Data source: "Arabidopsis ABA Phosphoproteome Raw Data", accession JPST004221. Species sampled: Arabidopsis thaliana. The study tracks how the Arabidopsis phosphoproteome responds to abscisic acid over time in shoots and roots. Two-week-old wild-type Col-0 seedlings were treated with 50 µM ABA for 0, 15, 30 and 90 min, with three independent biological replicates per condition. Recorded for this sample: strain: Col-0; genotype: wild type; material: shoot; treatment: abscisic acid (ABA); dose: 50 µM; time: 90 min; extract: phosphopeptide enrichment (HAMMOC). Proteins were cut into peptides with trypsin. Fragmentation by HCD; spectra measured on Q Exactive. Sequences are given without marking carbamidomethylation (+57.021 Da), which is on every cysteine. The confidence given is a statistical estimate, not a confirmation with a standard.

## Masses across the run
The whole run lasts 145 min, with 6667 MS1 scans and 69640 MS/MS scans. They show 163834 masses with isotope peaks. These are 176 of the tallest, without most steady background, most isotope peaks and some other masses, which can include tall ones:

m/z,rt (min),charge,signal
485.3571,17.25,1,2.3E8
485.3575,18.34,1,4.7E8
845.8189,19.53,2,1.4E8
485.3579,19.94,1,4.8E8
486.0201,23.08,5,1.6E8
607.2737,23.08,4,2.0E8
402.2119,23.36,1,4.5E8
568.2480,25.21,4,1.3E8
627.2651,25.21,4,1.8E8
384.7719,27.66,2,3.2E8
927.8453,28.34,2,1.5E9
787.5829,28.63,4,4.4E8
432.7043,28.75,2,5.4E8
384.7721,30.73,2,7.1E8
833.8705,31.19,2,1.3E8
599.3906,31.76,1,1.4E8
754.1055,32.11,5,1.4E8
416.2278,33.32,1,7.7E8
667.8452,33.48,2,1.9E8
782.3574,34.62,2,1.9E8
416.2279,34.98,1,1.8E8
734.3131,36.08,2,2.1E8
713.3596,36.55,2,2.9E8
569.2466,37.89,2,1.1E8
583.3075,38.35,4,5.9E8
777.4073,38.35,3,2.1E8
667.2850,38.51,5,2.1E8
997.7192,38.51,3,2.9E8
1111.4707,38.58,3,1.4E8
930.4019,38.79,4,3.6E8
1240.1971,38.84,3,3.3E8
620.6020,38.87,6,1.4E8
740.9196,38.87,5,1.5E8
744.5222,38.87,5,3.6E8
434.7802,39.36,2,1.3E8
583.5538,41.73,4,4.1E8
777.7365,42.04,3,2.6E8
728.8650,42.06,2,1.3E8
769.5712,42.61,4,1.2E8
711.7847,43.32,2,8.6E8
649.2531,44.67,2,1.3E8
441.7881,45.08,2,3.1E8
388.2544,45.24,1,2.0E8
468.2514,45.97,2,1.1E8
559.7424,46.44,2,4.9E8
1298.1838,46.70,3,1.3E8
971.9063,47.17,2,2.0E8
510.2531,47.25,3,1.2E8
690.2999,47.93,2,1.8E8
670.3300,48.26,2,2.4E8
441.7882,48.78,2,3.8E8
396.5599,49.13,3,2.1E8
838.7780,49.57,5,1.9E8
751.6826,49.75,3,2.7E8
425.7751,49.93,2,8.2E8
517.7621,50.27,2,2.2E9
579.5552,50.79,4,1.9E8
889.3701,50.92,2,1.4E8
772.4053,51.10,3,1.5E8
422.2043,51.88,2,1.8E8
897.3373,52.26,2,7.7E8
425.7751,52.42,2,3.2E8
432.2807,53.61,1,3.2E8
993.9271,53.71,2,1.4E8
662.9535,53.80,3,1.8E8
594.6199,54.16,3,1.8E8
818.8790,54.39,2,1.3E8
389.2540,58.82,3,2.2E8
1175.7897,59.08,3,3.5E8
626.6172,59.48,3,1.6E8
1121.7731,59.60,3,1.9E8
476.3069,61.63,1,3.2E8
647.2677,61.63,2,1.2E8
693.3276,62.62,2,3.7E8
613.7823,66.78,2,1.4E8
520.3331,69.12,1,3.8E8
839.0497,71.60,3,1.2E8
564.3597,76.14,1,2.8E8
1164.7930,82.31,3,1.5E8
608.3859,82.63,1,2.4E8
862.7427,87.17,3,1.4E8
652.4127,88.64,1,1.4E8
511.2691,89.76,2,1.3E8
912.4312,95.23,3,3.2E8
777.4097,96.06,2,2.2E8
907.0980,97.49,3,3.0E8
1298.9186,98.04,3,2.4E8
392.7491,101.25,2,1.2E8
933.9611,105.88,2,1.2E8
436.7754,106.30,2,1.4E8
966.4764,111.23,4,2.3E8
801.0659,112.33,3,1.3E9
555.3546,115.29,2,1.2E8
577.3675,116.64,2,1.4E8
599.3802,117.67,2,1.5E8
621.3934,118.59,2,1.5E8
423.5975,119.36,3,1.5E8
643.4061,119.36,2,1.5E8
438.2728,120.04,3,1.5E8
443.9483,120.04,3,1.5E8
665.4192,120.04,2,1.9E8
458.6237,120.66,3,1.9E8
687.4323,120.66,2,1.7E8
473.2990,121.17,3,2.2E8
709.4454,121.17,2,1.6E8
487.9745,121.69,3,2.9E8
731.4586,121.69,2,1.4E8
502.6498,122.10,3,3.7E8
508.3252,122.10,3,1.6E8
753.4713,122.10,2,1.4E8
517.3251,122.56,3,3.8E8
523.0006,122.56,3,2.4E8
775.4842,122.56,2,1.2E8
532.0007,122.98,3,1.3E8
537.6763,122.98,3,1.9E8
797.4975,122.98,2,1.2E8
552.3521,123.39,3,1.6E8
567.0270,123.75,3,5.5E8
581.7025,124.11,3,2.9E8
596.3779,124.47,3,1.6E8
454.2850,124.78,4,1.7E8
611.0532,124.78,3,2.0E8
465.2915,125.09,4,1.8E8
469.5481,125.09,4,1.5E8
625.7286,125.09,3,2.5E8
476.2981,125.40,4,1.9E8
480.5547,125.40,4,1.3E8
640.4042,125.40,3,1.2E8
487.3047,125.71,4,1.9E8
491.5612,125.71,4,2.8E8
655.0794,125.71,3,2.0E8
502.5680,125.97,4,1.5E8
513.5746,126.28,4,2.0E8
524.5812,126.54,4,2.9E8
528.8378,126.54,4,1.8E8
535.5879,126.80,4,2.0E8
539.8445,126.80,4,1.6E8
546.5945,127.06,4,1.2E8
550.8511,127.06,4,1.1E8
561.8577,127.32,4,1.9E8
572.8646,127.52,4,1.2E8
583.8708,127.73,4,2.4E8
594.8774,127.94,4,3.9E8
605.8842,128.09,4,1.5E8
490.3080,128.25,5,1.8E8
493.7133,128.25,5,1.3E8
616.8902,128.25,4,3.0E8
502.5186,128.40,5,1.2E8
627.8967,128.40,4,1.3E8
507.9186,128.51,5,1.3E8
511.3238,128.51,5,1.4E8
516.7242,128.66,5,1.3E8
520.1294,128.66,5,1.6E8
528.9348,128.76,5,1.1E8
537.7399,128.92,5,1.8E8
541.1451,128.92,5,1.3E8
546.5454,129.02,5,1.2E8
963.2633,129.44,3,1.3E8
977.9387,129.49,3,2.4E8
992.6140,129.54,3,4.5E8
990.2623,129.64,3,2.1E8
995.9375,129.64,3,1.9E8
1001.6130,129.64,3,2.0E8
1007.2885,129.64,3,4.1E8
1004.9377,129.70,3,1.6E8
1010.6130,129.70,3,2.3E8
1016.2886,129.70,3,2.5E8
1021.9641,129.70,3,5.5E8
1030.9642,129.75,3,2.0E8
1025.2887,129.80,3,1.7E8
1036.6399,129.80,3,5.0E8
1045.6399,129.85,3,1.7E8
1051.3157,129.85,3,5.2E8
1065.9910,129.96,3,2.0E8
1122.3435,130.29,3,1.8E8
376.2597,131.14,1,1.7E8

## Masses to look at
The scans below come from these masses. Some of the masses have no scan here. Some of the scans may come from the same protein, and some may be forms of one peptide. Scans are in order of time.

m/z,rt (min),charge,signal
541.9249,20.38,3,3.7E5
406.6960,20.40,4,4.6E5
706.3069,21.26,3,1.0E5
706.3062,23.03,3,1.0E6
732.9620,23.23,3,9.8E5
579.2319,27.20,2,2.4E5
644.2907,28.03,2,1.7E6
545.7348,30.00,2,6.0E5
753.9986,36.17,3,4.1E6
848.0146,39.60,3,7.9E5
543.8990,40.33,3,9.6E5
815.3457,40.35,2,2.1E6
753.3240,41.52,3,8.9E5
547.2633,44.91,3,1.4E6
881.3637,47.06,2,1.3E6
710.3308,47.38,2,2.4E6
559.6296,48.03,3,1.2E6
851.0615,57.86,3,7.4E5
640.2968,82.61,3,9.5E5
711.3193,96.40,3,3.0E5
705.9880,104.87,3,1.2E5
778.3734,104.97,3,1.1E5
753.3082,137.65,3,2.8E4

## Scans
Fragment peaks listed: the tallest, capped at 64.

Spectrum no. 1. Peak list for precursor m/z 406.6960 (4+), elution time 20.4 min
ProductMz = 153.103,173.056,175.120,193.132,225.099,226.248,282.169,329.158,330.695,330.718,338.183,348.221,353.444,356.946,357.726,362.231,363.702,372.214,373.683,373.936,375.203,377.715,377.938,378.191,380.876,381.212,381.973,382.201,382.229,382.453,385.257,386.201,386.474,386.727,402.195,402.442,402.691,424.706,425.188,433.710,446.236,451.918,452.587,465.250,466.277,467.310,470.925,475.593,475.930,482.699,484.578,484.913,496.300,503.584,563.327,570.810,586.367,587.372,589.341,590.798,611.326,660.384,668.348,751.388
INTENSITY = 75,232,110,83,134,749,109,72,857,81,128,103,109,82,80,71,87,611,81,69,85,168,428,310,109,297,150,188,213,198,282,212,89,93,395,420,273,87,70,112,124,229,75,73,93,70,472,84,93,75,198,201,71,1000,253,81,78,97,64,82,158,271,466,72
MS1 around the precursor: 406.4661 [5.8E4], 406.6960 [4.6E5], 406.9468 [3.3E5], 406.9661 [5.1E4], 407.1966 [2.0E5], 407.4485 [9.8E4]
Assignment: NGDRPDKT[+79.9663]PPKYR, 99%
Fragment matches: 175.120 [y1] | 338.183 [y2] | 466.277 [y3] | 563.327 [y4] | 282.169 [y4++] | 660.384 [y5] | 330.695 [y5++] | 482.699 [b8++] | 372.214 [y6-H3PO4++] | 425.188 [b4-H2O] | 433.710 [b8-H3PO4++] | 382.201 [prec-H3PO4++++] | 402.195 [prec-H2O++++] | 402.442 [prec-NH3++++] | 329.158 [int(GDR)] | 382.453 [prec-H3PO4++++ iso1] | 402.691 [prec-NH3++++ iso1]

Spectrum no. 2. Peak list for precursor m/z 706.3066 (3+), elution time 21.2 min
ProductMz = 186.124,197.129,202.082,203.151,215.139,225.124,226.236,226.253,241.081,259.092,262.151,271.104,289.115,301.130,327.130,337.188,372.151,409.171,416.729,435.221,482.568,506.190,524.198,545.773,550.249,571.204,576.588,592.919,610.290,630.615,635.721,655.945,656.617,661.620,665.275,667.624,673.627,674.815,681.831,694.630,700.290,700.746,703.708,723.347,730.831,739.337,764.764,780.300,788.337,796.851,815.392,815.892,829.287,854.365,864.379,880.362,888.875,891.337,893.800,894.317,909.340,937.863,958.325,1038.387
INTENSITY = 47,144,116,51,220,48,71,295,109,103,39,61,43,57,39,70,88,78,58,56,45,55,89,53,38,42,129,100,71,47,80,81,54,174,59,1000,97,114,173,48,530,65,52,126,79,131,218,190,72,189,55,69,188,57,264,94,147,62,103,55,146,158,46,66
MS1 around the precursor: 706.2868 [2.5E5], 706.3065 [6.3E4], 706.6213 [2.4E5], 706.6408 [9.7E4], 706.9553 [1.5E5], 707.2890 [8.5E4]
Assignment: SNSTPST[+79.9663]PQGGGSHLHTESR, 85%
Fragment matches: 262.151 [y2] | 681.831 [y13++] | 864.379 [y16++] | 202.082 [b2] | 289.115 [b3] | 723.347 [y14-H3PO4++] | 815.392 [y16-H3PO4++] | 271.104 [b3-H2O] | 372.151 [b4-H2O] | 815.892 [y16-H3PO4++ iso1]

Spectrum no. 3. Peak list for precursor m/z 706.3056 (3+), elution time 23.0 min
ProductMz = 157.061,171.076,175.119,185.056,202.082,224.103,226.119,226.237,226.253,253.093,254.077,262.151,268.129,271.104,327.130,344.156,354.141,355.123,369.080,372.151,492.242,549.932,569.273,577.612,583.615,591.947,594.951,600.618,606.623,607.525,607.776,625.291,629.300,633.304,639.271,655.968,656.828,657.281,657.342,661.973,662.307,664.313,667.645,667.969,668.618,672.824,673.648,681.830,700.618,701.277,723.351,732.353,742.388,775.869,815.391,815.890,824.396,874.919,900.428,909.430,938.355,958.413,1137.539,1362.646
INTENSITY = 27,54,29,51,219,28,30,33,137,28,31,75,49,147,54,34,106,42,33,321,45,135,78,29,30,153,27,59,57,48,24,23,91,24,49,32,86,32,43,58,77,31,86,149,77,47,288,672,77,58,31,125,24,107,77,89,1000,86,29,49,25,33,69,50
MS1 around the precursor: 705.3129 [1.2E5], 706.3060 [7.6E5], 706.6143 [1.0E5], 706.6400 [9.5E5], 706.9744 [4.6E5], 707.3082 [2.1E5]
The same precursor as scan 2, but 2 min later. A modification may sit on another residue here, which would move the fragments between the two sites. Recurring here: that scan's b2, y2 and y13++.
Assignment: SNS[+79.9663]TPSTPQGGGSHLHTESR, 98%
Fragment matches: 175.119 [y1] | 262.151 [y2] | 492.242 [y4] | 629.300 [y5] | 742.388 [y6] | 1137.539 [y11] | 569.273 [y11++] | 633.304 [y12++] | 1362.646 [y13] | 681.830 [y13++] | 732.353 [y14++] | 775.869 [y15++] | 824.396 [y16++] | 874.919 [y17++] | 583.615 [y17+++] | 958.413 [y18++] | 202.082 [b2] | 369.080 [b3] | 672.824 [y13-H2O++] | 723.351 [y14-H2O++] | 815.391 [y16-H2O++] | 815.890 [y16-NH3++] | 909.430 [y18-H3PO4++] | 185.056 [b2-NH3] | 271.104 [b3-H3PO4] | 372.151 [b4-H3PO4] | 657.281 [b7-H3PO4] | 673.648 [prec-H3PO4+++] | 226.119 [int(PQ)]

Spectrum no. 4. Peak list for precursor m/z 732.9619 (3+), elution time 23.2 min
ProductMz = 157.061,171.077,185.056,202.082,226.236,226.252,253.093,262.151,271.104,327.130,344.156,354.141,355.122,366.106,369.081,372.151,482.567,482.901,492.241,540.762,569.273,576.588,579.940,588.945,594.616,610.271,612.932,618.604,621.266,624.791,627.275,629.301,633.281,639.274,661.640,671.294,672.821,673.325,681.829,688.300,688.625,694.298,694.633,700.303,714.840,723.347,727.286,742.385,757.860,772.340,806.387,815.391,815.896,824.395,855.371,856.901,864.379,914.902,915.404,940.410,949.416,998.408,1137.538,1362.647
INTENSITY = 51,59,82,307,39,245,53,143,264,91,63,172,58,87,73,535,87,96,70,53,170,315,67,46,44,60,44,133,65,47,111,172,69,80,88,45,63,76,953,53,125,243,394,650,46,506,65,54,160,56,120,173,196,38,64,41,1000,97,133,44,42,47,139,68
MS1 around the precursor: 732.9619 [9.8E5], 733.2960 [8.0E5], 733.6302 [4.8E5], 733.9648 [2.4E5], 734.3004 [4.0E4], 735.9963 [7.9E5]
Against scan 2, this peptide measures about 79.97 Da heavier. The peaks in common include that scan's b2, y2, y13++ and y16++. Moved by the same mass: that scan's b3 to 369.081.
Assignment: SNS[+79.9663]TPST[+79.9663]PQGGGSHLHTESR, 95%
Fragment matches: 262.151 [y2] | 492.241 [y4] | 629.301 [y5] | 742.385 [y6] | 540.762 [y10++] | 1137.538 [y11] | 569.273 [y11++] | 1362.647 [y13] | 681.829 [y13++] | 772.340 [y14++] | 864.379 [y16++] | 914.902 [y17++] | 610.271 [y17+++] | 998.408 [y18++] | 202.082 [b2] | 369.081 [b3] | 624.791 [y12-NH3++] | 672.821 [y13-H2O++] | 723.347 [y14-H3PO4++] | 815.391 [y16-H3PO4++] | 855.371 [y16-H2O++] | 949.416 [y18-H3PO4++] | 185.056 [b2-NH3] | 271.104 [b3-H3PO4] | 372.151 [b4-H3PO4] | 700.303 [prec-H3PO4+++] | 727.286 [prec-NH3+++] | 366.106 [int(S[+79.9663]TP)] | 673.325 [y13-H2O++ iso1] | 815.896 [y16-H3PO4++ iso1] | 915.404 [y17++ iso1]

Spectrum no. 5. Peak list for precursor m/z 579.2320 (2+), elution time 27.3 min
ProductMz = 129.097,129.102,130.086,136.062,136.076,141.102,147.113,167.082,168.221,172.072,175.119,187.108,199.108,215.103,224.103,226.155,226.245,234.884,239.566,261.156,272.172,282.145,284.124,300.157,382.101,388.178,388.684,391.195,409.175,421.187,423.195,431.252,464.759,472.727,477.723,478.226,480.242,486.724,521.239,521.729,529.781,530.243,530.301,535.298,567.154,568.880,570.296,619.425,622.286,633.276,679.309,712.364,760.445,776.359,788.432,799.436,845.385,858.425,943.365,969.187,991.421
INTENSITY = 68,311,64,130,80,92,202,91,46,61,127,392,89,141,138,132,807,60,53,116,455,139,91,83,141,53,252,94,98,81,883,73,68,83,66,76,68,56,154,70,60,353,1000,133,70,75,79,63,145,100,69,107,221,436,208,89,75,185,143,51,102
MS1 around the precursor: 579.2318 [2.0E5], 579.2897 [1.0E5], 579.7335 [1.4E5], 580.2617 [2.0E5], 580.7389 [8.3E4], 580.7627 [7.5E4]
Assignment: DVS[+79.9663]PGNVM[+15.9949]DK, 99%
Fragment matches: 147.113 [y1] | 409.175 [y3] | 622.286 [y5] | 679.309 [y6] | 776.359 [y7] | 388.684 [y7++] | 943.365 [y8] | 215.103 [b2] | 382.101 [b3] | 129.102 [y1-H2O] | 130.086 [y1-NH3] | 712.364 [y7-CH4SO] | 845.385 [y8-H3PO4] | 423.195 [y8-H3PO4++] | 472.727 [y9-H3PO4++] | 284.124 [b3-H3PO4] | 187.108 [a2] | 530.243 [prec-H3PO4++]

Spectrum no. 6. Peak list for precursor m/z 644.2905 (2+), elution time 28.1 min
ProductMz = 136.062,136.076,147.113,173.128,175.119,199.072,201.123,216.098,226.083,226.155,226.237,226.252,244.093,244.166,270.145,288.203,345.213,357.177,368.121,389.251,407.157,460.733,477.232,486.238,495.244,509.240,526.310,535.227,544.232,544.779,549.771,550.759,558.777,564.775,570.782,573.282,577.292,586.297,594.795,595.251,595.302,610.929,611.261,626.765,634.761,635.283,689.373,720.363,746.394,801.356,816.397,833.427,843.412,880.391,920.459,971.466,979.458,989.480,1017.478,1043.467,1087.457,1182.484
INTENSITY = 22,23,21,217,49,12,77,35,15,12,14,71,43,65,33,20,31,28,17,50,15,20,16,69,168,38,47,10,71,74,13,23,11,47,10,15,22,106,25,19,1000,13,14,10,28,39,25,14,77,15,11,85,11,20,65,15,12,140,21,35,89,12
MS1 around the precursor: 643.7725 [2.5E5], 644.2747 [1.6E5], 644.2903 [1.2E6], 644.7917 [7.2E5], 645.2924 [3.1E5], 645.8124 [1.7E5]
Assignment: TVS[+79.9663]SSGYHTLR, 99%
Fragment matches: 175.119 [y1] | 288.203 [y2] | 389.251 [y3] | 526.310 [y4] | 689.373 [y5] | 746.394 [y6] | 833.427 [y7] | 920.459 [y8] | 460.733 [y8++] | 1087.457 [y9] | 544.232 [y9++] | 201.123 [b2] | 368.121 [b3] | 816.397 [y7-NH3] | 989.480 [y9-H3PO4] | 495.244 [y9-H3PO4++] | 535.227 [y9-H2O++] | 544.779 [y10-H3PO4++] | 270.145 [b3-H3PO4] | 357.177 [b4-H3PO4] | 801.356 [b8-H3PO4] | 173.128 [a2] | 595.302 [prec-H3PO4++] | 635.283 [prec-H2O++] | 136.076 [immonium Y]

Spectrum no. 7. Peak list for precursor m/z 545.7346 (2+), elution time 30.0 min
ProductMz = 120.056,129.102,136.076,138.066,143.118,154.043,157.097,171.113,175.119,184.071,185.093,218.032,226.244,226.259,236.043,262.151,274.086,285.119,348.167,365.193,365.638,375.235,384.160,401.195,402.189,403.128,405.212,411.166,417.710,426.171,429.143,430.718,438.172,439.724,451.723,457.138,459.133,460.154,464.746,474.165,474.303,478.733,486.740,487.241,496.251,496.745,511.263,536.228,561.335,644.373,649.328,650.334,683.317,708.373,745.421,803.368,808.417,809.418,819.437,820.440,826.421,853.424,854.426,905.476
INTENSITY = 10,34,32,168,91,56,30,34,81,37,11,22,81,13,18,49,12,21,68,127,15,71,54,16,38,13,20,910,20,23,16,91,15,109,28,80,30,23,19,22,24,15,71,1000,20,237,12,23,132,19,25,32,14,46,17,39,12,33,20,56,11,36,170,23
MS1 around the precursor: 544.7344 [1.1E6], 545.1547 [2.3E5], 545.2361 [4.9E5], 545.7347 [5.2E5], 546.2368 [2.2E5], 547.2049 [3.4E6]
Assignment: GGS[+79.9663]TM[+15.9949]SVLSR, 99%
Fragment matches: 175.119 [y1] | 262.151 [y2] | 375.235 [y3] | 474.303 [y4] | 561.335 [y5] | 708.373 [y6] | 809.418 [y7] | 405.212 [y7++] | 644.373 [y6-CH4SO] | 745.421 [y7-CH4SO] | 439.724 [y8-H3PO4++] | 184.071 [b3-H3PO4] | 285.119 [b4-H3PO4] | 496.745 [prec-H3PO4++]

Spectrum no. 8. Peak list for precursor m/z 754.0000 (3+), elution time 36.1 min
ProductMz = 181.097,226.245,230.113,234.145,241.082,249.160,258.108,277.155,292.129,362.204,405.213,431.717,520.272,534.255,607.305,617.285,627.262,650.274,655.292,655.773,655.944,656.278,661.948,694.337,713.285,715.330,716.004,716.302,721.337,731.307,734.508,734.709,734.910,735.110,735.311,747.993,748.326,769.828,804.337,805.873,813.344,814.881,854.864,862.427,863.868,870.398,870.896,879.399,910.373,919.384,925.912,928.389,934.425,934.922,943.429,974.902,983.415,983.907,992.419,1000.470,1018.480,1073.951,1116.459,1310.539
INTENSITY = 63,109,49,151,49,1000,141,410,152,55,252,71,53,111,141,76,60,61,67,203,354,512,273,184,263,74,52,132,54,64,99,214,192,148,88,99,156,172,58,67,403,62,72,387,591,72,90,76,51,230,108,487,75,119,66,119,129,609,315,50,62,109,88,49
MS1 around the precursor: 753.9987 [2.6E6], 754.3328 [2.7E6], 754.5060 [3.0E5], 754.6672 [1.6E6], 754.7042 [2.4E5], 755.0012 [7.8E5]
Assignment: LYQETSIDGHSS[+79.9663]PASSSAQSK, 80%; LYQETSIDGHS[+79.9663]SPASSSAQSK, 15%
Fragment matches, taking the likeliest candidate: 234.145 [y2] | 362.204 [y3] | 520.272 [y5] | 607.305 [y6] | 694.337 [y7] | 862.427 [y9] | 431.717 [y9++] | 1116.459 [y11] | 627.262 [y12++] | 1310.539 [y13] | 655.773 [y13++] | 713.285 [y14++] | 769.828 [y15++] | 813.344 [y16++] | 863.868 [y17++] | 928.389 [y18++] | 992.419 [y19++] | 661.948 [y19+++] | 1073.951 [y20++] | 716.302 [y20+++] | 277.155 [b2] | 405.213 [b3] | 534.255 [b4] | 1018.480 [y11-H3PO4] | 804.337 [y16-H2O++] | 814.881 [y17-H3PO4++] | 854.864 [y17-H2O++] | 879.399 [y18-H3PO4++] | 919.384 [y18-H2O++] | 943.429 [y19-H3PO4++] | 983.415 [y19-H2O++] | 983.907 [y19-NH3++] | 249.160 [a2] | 721.337 [prec-H3PO4+++] | 747.993 [prec-H2O+++] | 748.326 [prec-NH3+++] | 230.113 [int(QE-CO)] | 258.108 [int(QE)] | 292.129 [int(YQ)]

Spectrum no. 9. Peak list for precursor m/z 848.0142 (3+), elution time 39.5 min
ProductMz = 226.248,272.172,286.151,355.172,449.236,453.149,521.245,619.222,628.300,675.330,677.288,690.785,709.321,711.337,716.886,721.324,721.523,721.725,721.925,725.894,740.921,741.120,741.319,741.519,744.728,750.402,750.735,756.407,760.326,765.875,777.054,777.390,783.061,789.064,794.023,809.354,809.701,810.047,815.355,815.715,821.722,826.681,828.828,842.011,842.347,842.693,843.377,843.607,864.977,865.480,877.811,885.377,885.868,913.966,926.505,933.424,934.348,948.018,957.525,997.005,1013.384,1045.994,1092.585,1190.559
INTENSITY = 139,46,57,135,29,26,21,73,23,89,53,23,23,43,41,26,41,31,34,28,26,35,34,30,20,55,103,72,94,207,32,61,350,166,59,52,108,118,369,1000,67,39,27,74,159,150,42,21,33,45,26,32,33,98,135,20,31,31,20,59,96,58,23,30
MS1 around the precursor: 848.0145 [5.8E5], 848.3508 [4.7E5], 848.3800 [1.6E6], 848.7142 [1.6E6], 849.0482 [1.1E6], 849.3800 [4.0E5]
Assignment: EDREALEDS[+79.9663]SHEM[+15.9949]EIPETSNK, 55%; EDREALEDSS[+79.9663]HEM[+15.9949]EIPETSNK, 35%
Fragment matches, taking the likeliest candidate: 449.236 [y4] | 675.330 [y6] | 709.321 [y12++] | 843.377 [b7] | 877.811 [b14++] | 934.348 [b15++] | 690.785 [b12-H3PO4++] | 828.828 [b14-H3PO4++] | 885.377 [b15-H3PO4++] | 815.355 [prec-H3PO4+++] | 826.681 [prec-CH4SO+++] | 842.011 [prec-H2O+++] | 842.347 [prec-NH3+++]

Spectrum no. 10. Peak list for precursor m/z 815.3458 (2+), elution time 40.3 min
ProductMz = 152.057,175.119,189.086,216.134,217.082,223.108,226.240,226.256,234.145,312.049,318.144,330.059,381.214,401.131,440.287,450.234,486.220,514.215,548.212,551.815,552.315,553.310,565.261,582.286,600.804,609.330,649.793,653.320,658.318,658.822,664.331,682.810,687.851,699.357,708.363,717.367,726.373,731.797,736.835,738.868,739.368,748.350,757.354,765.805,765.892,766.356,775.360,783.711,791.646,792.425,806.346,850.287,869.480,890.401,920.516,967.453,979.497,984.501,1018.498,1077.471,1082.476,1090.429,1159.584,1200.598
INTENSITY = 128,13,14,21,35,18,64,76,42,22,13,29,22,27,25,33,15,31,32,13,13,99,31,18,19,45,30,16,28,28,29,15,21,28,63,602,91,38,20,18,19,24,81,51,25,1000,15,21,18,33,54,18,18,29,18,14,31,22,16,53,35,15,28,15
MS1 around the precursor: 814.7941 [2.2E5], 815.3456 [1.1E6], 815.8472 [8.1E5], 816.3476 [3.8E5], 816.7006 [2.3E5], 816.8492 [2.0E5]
Assignment: SEDS[+79.9663]LKKVDS[+79.9663]FSK, 98%
Fragment matches: 234.145 [y2] | 381.214 [y3] | 548.212 [y4] | 890.401 [y7] | 1018.498 [y8] | 649.793 [y10++] | 217.082 [b2] | 967.453 [b8] | 1082.476 [b9] | 216.134 [y2-H2O] | 450.234 [y4-H3PO4] | 565.261 [y5-H3PO4] | 664.331 [y6-H3PO4] | 792.425 [y7-H3PO4] | 920.516 [y8-H3PO4] | 1200.598 [y10-H3PO4] | 600.804 [y10-H3PO4++] | 658.318 [y11-H3PO4++] | 401.131 [b4-H3PO4] | 514.215 [b5-H3PO4] | 869.480 [b8-H3PO4] | 984.501 [b9-H3PO4] | 189.086 [a2] | 766.356 [prec-H3PO4++] | 806.346 [prec-H2O++] | 658.822 [y11-H3PO4++ iso1]

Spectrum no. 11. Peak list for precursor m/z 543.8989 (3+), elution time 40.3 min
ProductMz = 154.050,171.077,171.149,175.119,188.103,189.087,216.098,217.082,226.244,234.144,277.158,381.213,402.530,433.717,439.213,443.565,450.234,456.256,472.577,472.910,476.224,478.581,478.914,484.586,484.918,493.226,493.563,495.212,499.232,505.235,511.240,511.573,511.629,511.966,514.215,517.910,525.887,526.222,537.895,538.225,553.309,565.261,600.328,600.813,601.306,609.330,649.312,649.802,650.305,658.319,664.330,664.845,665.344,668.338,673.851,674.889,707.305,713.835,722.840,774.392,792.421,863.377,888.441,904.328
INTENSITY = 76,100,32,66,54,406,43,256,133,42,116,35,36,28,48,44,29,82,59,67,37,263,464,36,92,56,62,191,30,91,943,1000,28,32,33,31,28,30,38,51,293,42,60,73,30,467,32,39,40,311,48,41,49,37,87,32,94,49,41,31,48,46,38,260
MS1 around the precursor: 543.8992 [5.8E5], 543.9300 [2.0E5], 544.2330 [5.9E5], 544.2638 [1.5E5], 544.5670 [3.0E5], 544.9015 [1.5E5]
Same neutral mass as scan 10, at another charge and at about the same time. Shared peaks include scan 10's b2, y2 and y3.
Assignment: SEDS[+79.9663]LKKVDS[+79.9663]FSK, 98%
Fragment matches: 234.144 [y2] | 381.213 [y3] | 707.305 [y11++] | 217.082 [b2] | 450.234 [y4-H3PO4] | 565.261 [y5-H3PO4] | 664.330 [y6-H3PO4] | 792.421 [y7-H3PO4] | 658.319 [y11-H3PO4++] | 722.840 [y12-H3PO4++] | 514.215 [b5-H3PO4] | 189.087 [a2] | 511.240 [prec-H3PO4+++] | 537.895 [prec-H2O+++] | 538.225 [prec-NH3+++] | 511.573 [prec-H3PO4+++ iso1]

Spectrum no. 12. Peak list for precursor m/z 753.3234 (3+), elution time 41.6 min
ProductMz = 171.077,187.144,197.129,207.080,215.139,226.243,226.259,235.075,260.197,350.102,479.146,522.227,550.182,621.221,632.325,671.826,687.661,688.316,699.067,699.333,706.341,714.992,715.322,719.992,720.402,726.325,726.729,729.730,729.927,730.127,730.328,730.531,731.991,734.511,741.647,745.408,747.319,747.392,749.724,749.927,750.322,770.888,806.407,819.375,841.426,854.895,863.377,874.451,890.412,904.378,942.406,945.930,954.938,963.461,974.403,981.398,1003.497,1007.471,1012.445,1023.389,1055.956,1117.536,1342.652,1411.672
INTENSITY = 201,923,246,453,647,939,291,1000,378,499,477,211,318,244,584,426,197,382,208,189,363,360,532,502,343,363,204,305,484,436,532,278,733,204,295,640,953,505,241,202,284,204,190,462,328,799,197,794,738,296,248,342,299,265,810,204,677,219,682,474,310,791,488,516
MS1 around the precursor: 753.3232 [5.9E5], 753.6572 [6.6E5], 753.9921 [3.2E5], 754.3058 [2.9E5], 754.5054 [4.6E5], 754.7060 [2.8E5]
Assignment: M[+15.9949]SDEAAKS[+79.9663]PQNEEINEEIK, 99%
Fragment matches: 260.197 [y2] | 632.325 [y5] | 745.408 [y6] | 874.451 [y7] | 1003.497 [y8] | 1117.536 [y9] | 1342.652 [y11] | 671.826 [y11++] | 819.375 [y13++] | 854.895 [y14++] | 890.412 [y15++] | 954.938 [y16++] | 1012.445 [y17++] | 1055.956 [y18++] | 235.075 [b2] | 350.102 [b3] | 479.146 [b4] | 550.182 [b5] | 621.221 [b6] | 1411.672 [y12-H3PO4] | 706.341 [y12-H3PO4++] | 841.426 [y15-H3PO4++] | 945.930 [y16-H2O++] | 963.461 [y17-H3PO4++] | 171.077 [b2-CH4SO] | 522.227 [b10-H3PO4++] | 207.080 [a2] | 731.991 [prec-CH4SO+++] | 747.319 [prec-H2O+++]

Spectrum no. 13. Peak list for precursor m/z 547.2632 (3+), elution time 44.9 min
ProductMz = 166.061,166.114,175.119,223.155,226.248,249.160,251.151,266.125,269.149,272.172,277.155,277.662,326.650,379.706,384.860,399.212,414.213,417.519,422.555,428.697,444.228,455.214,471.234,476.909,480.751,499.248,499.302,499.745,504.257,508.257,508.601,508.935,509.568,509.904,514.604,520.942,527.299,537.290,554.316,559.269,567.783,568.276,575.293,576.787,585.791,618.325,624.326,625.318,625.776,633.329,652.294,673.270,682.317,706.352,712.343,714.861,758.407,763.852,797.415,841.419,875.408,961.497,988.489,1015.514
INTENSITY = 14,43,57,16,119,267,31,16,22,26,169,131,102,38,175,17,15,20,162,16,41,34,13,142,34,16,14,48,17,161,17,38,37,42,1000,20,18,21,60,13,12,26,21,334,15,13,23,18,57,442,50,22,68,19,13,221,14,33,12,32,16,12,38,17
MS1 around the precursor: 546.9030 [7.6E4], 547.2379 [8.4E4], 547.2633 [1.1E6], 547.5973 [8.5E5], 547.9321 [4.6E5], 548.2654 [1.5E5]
Assignment: IYLHQEGFPGS[+79.9663]RR, 99%
Fragment matches: 175.119 [y1] | 166.114 [y2++] | 652.294 [y5] | 326.650 [y5++] | 428.697 [y7++] | 625.776 [y10++] | 417.519 [y10+++] | 682.317 [y11++] | 455.214 [y11+++] | 763.852 [y12++] | 509.568 [y12+++] | 277.155 [b2] | 527.299 [b4] | 841.419 [b7] | 988.489 [b8] | 554.316 [y5-H3PO4] | 277.662 [y5-H3PO4++] | 758.407 [y7-H3PO4] | 379.706 [y7-H3PO4++] | 444.228 [y8-H3PO4++] | 1015.514 [y9-H3PO4] | 508.257 [y9-H3PO4++] | 576.787 [y10-H3PO4++] | 633.329 [y11-H3PO4++] | 714.861 [y12-H3PO4++] | 249.160 [a2] | 499.302 [a4] | 514.604 [prec-H3PO4+++] | 223.155 [int(LH-CO)] | 251.151 [int(LH)] | 266.125 [int(HQ)] | 414.213 [int(YLH)] | 509.904 [y12+++ iso1]

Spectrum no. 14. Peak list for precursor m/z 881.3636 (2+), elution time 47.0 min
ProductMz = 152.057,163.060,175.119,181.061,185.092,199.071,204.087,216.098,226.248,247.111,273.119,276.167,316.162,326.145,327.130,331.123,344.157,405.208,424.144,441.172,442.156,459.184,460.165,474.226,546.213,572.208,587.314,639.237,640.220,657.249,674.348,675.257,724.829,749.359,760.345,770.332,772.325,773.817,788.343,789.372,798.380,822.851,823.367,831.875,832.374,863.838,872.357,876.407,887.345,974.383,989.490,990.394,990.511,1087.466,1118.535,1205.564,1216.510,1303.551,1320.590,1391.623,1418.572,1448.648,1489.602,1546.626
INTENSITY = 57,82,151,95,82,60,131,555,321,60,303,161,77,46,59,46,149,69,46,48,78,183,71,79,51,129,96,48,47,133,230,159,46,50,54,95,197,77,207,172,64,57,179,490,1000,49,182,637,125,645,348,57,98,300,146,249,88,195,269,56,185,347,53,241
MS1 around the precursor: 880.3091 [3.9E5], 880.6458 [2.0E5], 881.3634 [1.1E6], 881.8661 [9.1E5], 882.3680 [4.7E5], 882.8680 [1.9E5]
Assignment: SQGADSEISDSIS[+79.9663]ETR, 98%
Fragment matches: 175.119 [y1] | 276.167 [y2] | 405.208 [y3] | 572.208 [y4] | 772.325 [y6] | 887.345 [y7] | 974.383 [y8] | 1087.466 [y9] | 1216.510 [y10] | 1303.551 [y11] | 1418.572 [y12] | 1489.602 [y13] | 1546.626 [y14] | 773.817 [y14++] | 216.098 [b2] | 273.119 [b3] | 344.157 [b4] | 459.184 [b5] | 546.213 [b6] | 675.257 [b7] | 788.343 [b8] | 990.394 [b10] | 474.226 [y4-H3PO4] | 587.314 [y5-H3PO4] | 674.348 [y6-H3PO4] | 789.372 [y7-H3PO4] | 876.407 [y8-H3PO4] | 989.490 [y9-H3PO4] | 1118.535 [y10-H3PO4] | 1205.564 [y11-H3PO4] | 1320.590 [y12-H3PO4] | 1391.623 [y13-H3PO4] | 1448.648 [y14-H3PO4] | 724.829 [y14-H3PO4++] | 199.071 [b2-NH3] | 326.145 [b4-H2O] | 327.130 [b4-NH3] | 441.172 [b5-H2O] | 442.156 [b5-NH3] | 657.249 [b7-H2O] | 770.332 [b8-H2O] | 316.162 [a4] | 760.345 [a8] | 832.374 [prec-H3PO4++] | 872.357 [prec-H2O++] | 331.123 [int(GADS)]

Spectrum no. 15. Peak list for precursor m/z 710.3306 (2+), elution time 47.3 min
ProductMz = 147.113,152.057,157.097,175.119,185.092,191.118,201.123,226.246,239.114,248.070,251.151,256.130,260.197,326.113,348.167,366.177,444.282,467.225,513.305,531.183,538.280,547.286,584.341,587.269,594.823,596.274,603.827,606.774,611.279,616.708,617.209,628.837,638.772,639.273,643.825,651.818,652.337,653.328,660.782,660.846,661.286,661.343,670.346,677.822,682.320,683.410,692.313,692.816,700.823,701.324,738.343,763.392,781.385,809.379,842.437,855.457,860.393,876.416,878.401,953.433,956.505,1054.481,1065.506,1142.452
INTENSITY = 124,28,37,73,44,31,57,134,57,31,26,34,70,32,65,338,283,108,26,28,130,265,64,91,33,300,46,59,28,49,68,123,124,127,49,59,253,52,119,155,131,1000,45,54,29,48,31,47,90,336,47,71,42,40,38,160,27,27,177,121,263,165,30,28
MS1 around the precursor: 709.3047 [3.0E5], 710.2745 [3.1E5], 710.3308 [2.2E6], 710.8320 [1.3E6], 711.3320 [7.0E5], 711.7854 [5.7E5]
Assignment: DLHTGDVAS[+79.9663]PSLK, 99%
Fragment matches: 147.113 [y1] | 260.197 [y2] | 444.282 [y4] | 611.279 [y5] | 682.320 [y6] | 781.385 [y7] | 953.433 [y9] | 1054.481 [y10] | 596.274 [y11++] | 366.177 [b3] | 467.225 [b4] | 639.273 [b6] | 738.343 [b7] | 809.379 [b8] | 513.305 [y5-H3PO4] | 584.341 [y6-H3PO4] | 683.410 [y7-H3PO4] | 855.457 [y9-H3PO4] | 956.505 [y10-H3PO4] | 547.286 [y11-H3PO4++] | 587.269 [y11-H2O++] | 603.827 [y12-H3PO4++] | 348.167 [b3-H2O] | 878.401 [b9-H3PO4] | 1142.452 [b11-H2O] | 201.123 [a2] | 661.343 [prec-H3PO4++] | 701.324 [prec-H2O++] | 157.097 [int(PS-CO)] | 185.092 [int(PS)] | 239.114 [int(HT)] | 251.151 [int(LH)]

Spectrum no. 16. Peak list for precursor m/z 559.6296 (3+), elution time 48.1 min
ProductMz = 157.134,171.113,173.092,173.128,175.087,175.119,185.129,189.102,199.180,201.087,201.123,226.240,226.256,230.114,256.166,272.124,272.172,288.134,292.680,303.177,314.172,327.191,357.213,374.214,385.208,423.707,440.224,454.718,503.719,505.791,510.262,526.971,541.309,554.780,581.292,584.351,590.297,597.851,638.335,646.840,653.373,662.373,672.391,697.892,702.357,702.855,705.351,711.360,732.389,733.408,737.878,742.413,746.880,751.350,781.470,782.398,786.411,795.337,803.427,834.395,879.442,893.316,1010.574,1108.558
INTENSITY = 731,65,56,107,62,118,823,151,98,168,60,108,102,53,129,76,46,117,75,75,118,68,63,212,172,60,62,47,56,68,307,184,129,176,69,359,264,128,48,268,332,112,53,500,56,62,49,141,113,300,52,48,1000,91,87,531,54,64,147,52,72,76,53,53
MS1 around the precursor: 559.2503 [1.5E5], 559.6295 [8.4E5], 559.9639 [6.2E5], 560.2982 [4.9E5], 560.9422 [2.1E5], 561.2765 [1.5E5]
Assignment: LAAELATQKS[+79.9663]PIAQR, 99%
Fragment matches: 175.119 [y1] | 303.177 [y2] | 374.214 [y3] | 584.351 [y5] | 292.680 [y5++] | 751.350 [y6] | 879.442 [y7] | 440.224 [y7++] | 1108.558 [y9] | 554.780 [y9++] | 590.297 [y10++] | 646.840 [y11++] | 711.360 [y12++] | 746.880 [y13++] | 782.398 [y14++] | 185.129 [b2] | 256.166 [b3] | 385.208 [b4] | 653.373 [y6-H3PO4] | 327.191 [y6-H3PO4++] | 781.470 [y7-H3PO4] | 1010.574 [y9-H3PO4] | 505.791 [y9-H3PO4++] | 541.309 [y10-H3PO4++] | 581.292 [y10-H2O++] | 597.851 [y11-H3PO4++] | 662.373 [y12-H3PO4++] | 702.357 [y12-H2O++] | 702.855 [y12-NH3++] | 697.892 [y13-H3PO4++] | 737.878 [y13-H2O++] | 733.408 [y14-H3PO4++] | 157.134 [a2] | 357.213 [a4] | 526.971 [prec-H3PO4+++] | 173.092 [int(AT)] | 201.087 [int(AE)] | 230.114 [int(TQ)] | 272.124 [int(AAE)] | 314.172 [int(AEL)]

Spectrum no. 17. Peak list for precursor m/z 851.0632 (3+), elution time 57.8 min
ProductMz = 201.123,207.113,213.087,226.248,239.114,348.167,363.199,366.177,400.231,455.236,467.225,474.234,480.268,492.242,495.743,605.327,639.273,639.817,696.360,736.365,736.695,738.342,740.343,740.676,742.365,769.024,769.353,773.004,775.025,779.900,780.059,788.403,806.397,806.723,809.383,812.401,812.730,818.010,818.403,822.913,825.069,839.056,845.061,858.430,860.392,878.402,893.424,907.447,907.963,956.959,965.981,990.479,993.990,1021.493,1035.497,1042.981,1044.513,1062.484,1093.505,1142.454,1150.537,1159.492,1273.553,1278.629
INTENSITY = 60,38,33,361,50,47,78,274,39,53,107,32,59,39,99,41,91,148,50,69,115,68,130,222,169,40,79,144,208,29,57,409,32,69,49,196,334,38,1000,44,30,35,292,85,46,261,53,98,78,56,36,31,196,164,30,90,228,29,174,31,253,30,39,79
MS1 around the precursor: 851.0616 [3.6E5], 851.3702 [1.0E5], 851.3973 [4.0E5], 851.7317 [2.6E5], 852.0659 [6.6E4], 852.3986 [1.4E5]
Against scan 15, this peptide measures about 1131.52 Da heavier. Recurring here: scan 15's b3, b4, b6, b7 and b8. Moved by the same mass: that scan's y1 to 1278.629 (y11 here).
Assignment: DLHTGDVAS[+79.9663]PSLKENSSQLESTR, 99%
Fragment matches: 363.199 [y3] | 492.242 [y4] | 605.327 [y5] | 907.447 [y8] | 1021.493 [y9] | 1150.537 [y10] | 1278.629 [y11] | 639.817 [y11++] | 696.360 [y12++] | 788.403 [y14++] | 956.959 [y17++] | 1042.981 [y19++] | 1093.505 [y20++] | 775.025 [y21+++] | 366.177 [b3] | 467.225 [b4] | 639.273 [b6] | 738.342 [b7] | 809.383 [b8] | 1273.553 [b12] | 474.234 [y4-H2O] | 822.913 [y15-H3PO4++] | 858.430 [y16-H3PO4++] | 907.963 [y17-H3PO4++] | 993.990 [y19-H3PO4++] | 1044.513 [y20-H3PO4++] | 348.167 [b3-H2O] | 878.402 [b9-H3PO4] | 1062.484 [b11-H3PO4] | 1142.454 [b11-H2O] | 201.123 [a2] | 818.403 [prec-H3PO4+++] | 845.061 [prec-H2O+++] | 239.114 [int(HT)]

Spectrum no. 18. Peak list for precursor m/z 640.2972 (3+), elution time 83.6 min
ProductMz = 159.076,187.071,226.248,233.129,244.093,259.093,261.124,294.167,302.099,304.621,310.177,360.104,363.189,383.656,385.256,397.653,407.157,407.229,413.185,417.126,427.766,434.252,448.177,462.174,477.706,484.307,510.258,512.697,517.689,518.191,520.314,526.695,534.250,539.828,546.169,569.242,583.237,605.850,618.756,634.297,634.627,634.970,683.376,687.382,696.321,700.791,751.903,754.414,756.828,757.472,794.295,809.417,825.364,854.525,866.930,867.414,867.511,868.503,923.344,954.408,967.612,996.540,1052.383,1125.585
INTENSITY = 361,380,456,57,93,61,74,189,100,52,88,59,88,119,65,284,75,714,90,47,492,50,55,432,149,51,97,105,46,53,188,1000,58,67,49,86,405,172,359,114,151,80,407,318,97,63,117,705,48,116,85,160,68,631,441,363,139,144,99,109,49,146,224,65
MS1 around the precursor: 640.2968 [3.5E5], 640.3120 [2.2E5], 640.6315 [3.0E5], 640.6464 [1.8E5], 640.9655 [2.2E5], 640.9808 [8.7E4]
Assignment: RHS[+79.9663]FGEEELAYLPYK, 99%
Fragment matches: 310.177 [y2] | 407.229 [y3] | 520.314 [y4] | 683.376 [y5] | 754.414 [y6] | 434.252 [y7++] | 996.540 [y8] | 1125.585 [y9] | 294.167 [b2] | 304.621 [b4++] | 794.295 [b6] | 397.653 [b6++] | 923.344 [b7] | 462.174 [b7++] | 1052.383 [b8] | 526.695 [b8++] | 583.237 [b9++] | 618.756 [b10++] | 756.828 [b12++] | 363.189 [b3-H3PO4] | 510.258 [b4-H3PO4] | 696.321 [b6-H3PO4] | 825.364 [b7-H3PO4] | 413.185 [b7-H3PO4++] | 954.408 [b8-H3PO4] | 477.706 [b8-H3PO4++] | 517.689 [b8-H2O++] | 534.250 [b9-H3PO4++] | 634.297 [prec-H2O+++] | 634.627 [prec-NH3+++] | 159.076 [int(GE-CO)] | 187.071 [int(GE)] | 233.129 [int(PY-CO)] | 259.093 [int(EE)] | 261.124 [int(PY)] | 518.191 [b8-H2O++ iso1]

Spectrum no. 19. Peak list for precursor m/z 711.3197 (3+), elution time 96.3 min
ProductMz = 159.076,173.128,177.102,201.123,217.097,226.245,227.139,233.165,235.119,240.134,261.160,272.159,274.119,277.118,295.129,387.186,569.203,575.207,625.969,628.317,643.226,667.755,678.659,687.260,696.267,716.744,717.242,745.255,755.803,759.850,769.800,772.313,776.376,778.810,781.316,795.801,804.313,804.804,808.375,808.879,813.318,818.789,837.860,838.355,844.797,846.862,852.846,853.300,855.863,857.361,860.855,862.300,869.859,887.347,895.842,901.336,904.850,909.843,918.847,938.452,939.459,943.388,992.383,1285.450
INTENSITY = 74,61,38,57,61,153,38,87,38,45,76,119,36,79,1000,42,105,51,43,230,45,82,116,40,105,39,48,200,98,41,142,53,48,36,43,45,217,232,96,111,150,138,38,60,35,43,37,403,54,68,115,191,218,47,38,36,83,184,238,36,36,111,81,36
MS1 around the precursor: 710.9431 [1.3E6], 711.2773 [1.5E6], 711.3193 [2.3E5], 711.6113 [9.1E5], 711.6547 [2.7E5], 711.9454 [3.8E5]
Assignment: SALFPHFGSM[+15.9949]FS[+79.9663]VGGNQPR, 75%; SALFPHFGS[+79.9663]M[+15.9949]FSVGGNQPR, 15%
Fragment matches, taking the likeliest candidate: 628.317 [y6] | 857.361 [y15++] | 159.076 [b2] | 272.159 [b3] | 781.316 [b14++] | 759.850 [y14-H3PO4++] | 808.375 [y15-H3PO4++] | 938.452 [y17-H3PO4++] | 772.313 [b14-H2O++] | 678.659 [prec-H3PO4+++] | 808.879 [y15-H3PO4++ iso1]

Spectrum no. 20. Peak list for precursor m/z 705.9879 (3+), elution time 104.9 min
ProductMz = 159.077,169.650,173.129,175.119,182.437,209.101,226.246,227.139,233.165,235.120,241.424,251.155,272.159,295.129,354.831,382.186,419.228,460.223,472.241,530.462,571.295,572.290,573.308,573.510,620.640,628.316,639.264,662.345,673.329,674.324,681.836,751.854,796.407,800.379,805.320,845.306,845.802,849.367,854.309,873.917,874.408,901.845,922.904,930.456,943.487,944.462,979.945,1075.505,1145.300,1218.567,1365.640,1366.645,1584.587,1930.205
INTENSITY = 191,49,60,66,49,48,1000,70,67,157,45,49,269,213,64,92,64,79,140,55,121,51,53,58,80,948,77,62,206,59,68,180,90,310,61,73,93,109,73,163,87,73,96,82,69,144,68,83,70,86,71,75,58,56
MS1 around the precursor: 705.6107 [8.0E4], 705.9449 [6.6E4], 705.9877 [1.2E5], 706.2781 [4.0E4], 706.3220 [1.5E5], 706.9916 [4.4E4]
Assignment: SALFPHFGSMFS[+79.9663]VGGNQPR, 99%
Fragment matches: 175.119 [y1] | 571.295 [y5] | 628.316 [y6] | 849.367 [y15++] | 159.077 [b2] | 272.159 [b3] | 419.228 [b4] | 944.462 [b9] | 1075.505 [b10] | 796.407 [y8-H3PO4] | 472.241 [y9-H3PO4++] | 1218.567 [y12-H3PO4] | 1365.640 [y13-H3PO4] | 751.854 [y14-H3PO4++] | 800.379 [y15-H3PO4++] | 930.456 [y17-H3PO4++] | 673.329 [prec-H3PO4+++] | 235.120 [int(PH)] | 382.186 [int(FPH)] | 1366.645 [y13-H3PO4 iso1]

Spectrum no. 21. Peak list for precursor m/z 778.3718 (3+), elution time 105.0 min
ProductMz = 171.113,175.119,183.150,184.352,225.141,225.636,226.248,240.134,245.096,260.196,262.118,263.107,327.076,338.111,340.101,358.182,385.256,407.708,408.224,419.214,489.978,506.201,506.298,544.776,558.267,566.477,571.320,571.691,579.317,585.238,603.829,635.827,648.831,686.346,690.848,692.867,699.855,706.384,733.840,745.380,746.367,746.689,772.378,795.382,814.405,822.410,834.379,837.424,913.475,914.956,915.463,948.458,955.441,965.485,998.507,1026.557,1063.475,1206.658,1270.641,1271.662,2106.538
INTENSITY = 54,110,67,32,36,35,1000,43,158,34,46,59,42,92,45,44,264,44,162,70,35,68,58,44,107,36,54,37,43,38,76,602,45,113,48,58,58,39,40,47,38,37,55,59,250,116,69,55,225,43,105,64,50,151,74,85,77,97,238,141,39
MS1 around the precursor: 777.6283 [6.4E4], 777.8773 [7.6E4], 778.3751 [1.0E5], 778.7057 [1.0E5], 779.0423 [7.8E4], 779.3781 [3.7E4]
Assignment: GLS[+79.9663]PAPFNAQPM[+15.9949]IVQDADPLR, 99%
Fragment matches: 175.119 [y1] | 385.256 [y3] | 571.320 [y5] | 686.346 [y6] | 814.405 [y7] | 407.708 [y7++] | 913.475 [y8] | 1026.557 [y9] | 1270.641 [y11] | 635.827 [y11++] | 699.855 [y12++] | 998.507 [y18++] | 171.113 [b2] | 338.111 [b3] | 506.201 [b5] | 603.829 [y11-CH4SO++] | 690.848 [y12-H2O++] | 240.134 [b3-H3PO4] | 408.224 [b5-H3PO4] | 585.238 [b6-H2O] | 837.424 [b9-H3PO4] | 965.485 [b10-H3PO4] | 245.096 [int(PM[+15.9949])] | 262.118 [int(FN)] | 358.182 [int(PM[+15.9949]I)] | 558.267 [int(PFNAQ)]

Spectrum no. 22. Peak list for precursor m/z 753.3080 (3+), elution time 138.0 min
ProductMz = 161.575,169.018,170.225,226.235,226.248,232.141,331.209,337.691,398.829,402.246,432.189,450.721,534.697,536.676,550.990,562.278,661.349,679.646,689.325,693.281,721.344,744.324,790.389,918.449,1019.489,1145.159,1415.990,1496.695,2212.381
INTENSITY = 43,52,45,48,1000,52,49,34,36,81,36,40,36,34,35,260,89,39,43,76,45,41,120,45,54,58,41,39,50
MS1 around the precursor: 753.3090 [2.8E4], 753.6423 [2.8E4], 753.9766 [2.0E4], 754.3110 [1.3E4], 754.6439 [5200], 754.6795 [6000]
Assignment: unknown

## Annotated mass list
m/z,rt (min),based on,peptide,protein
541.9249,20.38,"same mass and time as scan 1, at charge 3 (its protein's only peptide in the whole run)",NGDRPDKT[+79.9663]PPKYR,Protein kinase domain-containing protein (A0A178WQC2) (rests on one peptide)
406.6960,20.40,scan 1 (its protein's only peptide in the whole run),NGDRPDKT[+79.9663]PPKYR,Protein kinase domain-containing protein (A0A178WQC2) (rests on one peptide)
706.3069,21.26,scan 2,SNSTPST[+79.9663]PQGGGSHLHTESR,KIN7K
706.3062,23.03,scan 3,SNS[+79.9663]TPSTPQGGGSHLHTESR,KIN7K
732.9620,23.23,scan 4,SNS[+79.9663]TPST[+79.9663]PQGGGSHLHTESR,KIN7K
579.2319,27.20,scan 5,DVS[+79.9663]PGNVM[+15.9949]DK,RRP6L2
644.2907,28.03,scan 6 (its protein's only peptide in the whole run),TVS[+79.9663]SSGYHTLR,At5g24010 (rests on one peptide)
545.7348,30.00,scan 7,GGS[+79.9663]TM[+15.9949]SVLSR,hypothetical protein (A0A178V1T0)
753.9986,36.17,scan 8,LYQETSIDGHSS[+79.9663]PASSSAQSK (site uncertain),KIN7K
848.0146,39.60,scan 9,EDREALEDS[+79.9663]SHEM[+15.9949]EIPETSNK (site uncertain),KIN7K
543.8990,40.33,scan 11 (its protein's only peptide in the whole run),SEDS[+79.9663]LKKVDS[+79.9663]FSK,CAMTA1 (rests on one peptide)
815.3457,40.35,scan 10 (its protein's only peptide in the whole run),SEDS[+79.9663]LKKVDS[+79.9663]FSK,CAMTA1 (rests on one peptide)
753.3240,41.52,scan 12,M[+15.9949]SDEAAKS[+79.9663]PQNEEINEEIK,KIN7K
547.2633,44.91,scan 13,IYLHQEGFPGS[+79.9663]RR,hypothetical protein (A0A178V1T0)
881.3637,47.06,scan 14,SQGADSEISDSIS[+79.9663]ETR,KIN7K
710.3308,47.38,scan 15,DLHTGDVAS[+79.9663]PSLK,RRP6L2
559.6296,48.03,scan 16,LAAELATQKS[+79.9663]PIAQR,KIN7K
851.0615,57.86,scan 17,DLHTGDVAS[+79.9663]PSLKENSSQLESTR,RRP6L2
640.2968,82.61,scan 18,RHS[+79.9663]FGEEELAYLPYK,KIN7K
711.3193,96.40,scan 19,SALFPHFGSM[+15.9949]FS[+79.9663]VGGNQPR (site uncertain),hypothetical protein (A0A178V1T0)
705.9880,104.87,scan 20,SALFPHFGSMFS[+79.9663]VGGNQPR,hypothetical protein (A0A178V1T0)
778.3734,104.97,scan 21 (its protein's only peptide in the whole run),GLS[+79.9663]PAPFNAQPM[+15.9949]IVQDADPLR,PUB62 (rests on one peptide)
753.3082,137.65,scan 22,no label,-

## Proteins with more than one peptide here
- Scans 2, 3, 4, 8, 9, 12, 14, 16 and 18: 7 peptides of Kinesin-like protein KIN-7K, chloroplastic (KIN7K, F4J8L3). These scans cover residues 30-50, 499-513, 575-594, 610-630, 659-677, 837-851 and 941-956 of its 965 residues.
- Scans 5, 15 and 17: 3 peptides of Protein RRP6-like 2 (RRP6L2, A9LLI7). These scans cover residues 568-577 and 587-609 of its 870 residues.
- Scans 7, 13, 19 and 20: 3 peptides of hypothetical protein (At4g35300, A0A178V1T0). These scans cover residues 275-284, 319-337 and 438-450 of its 739 residues.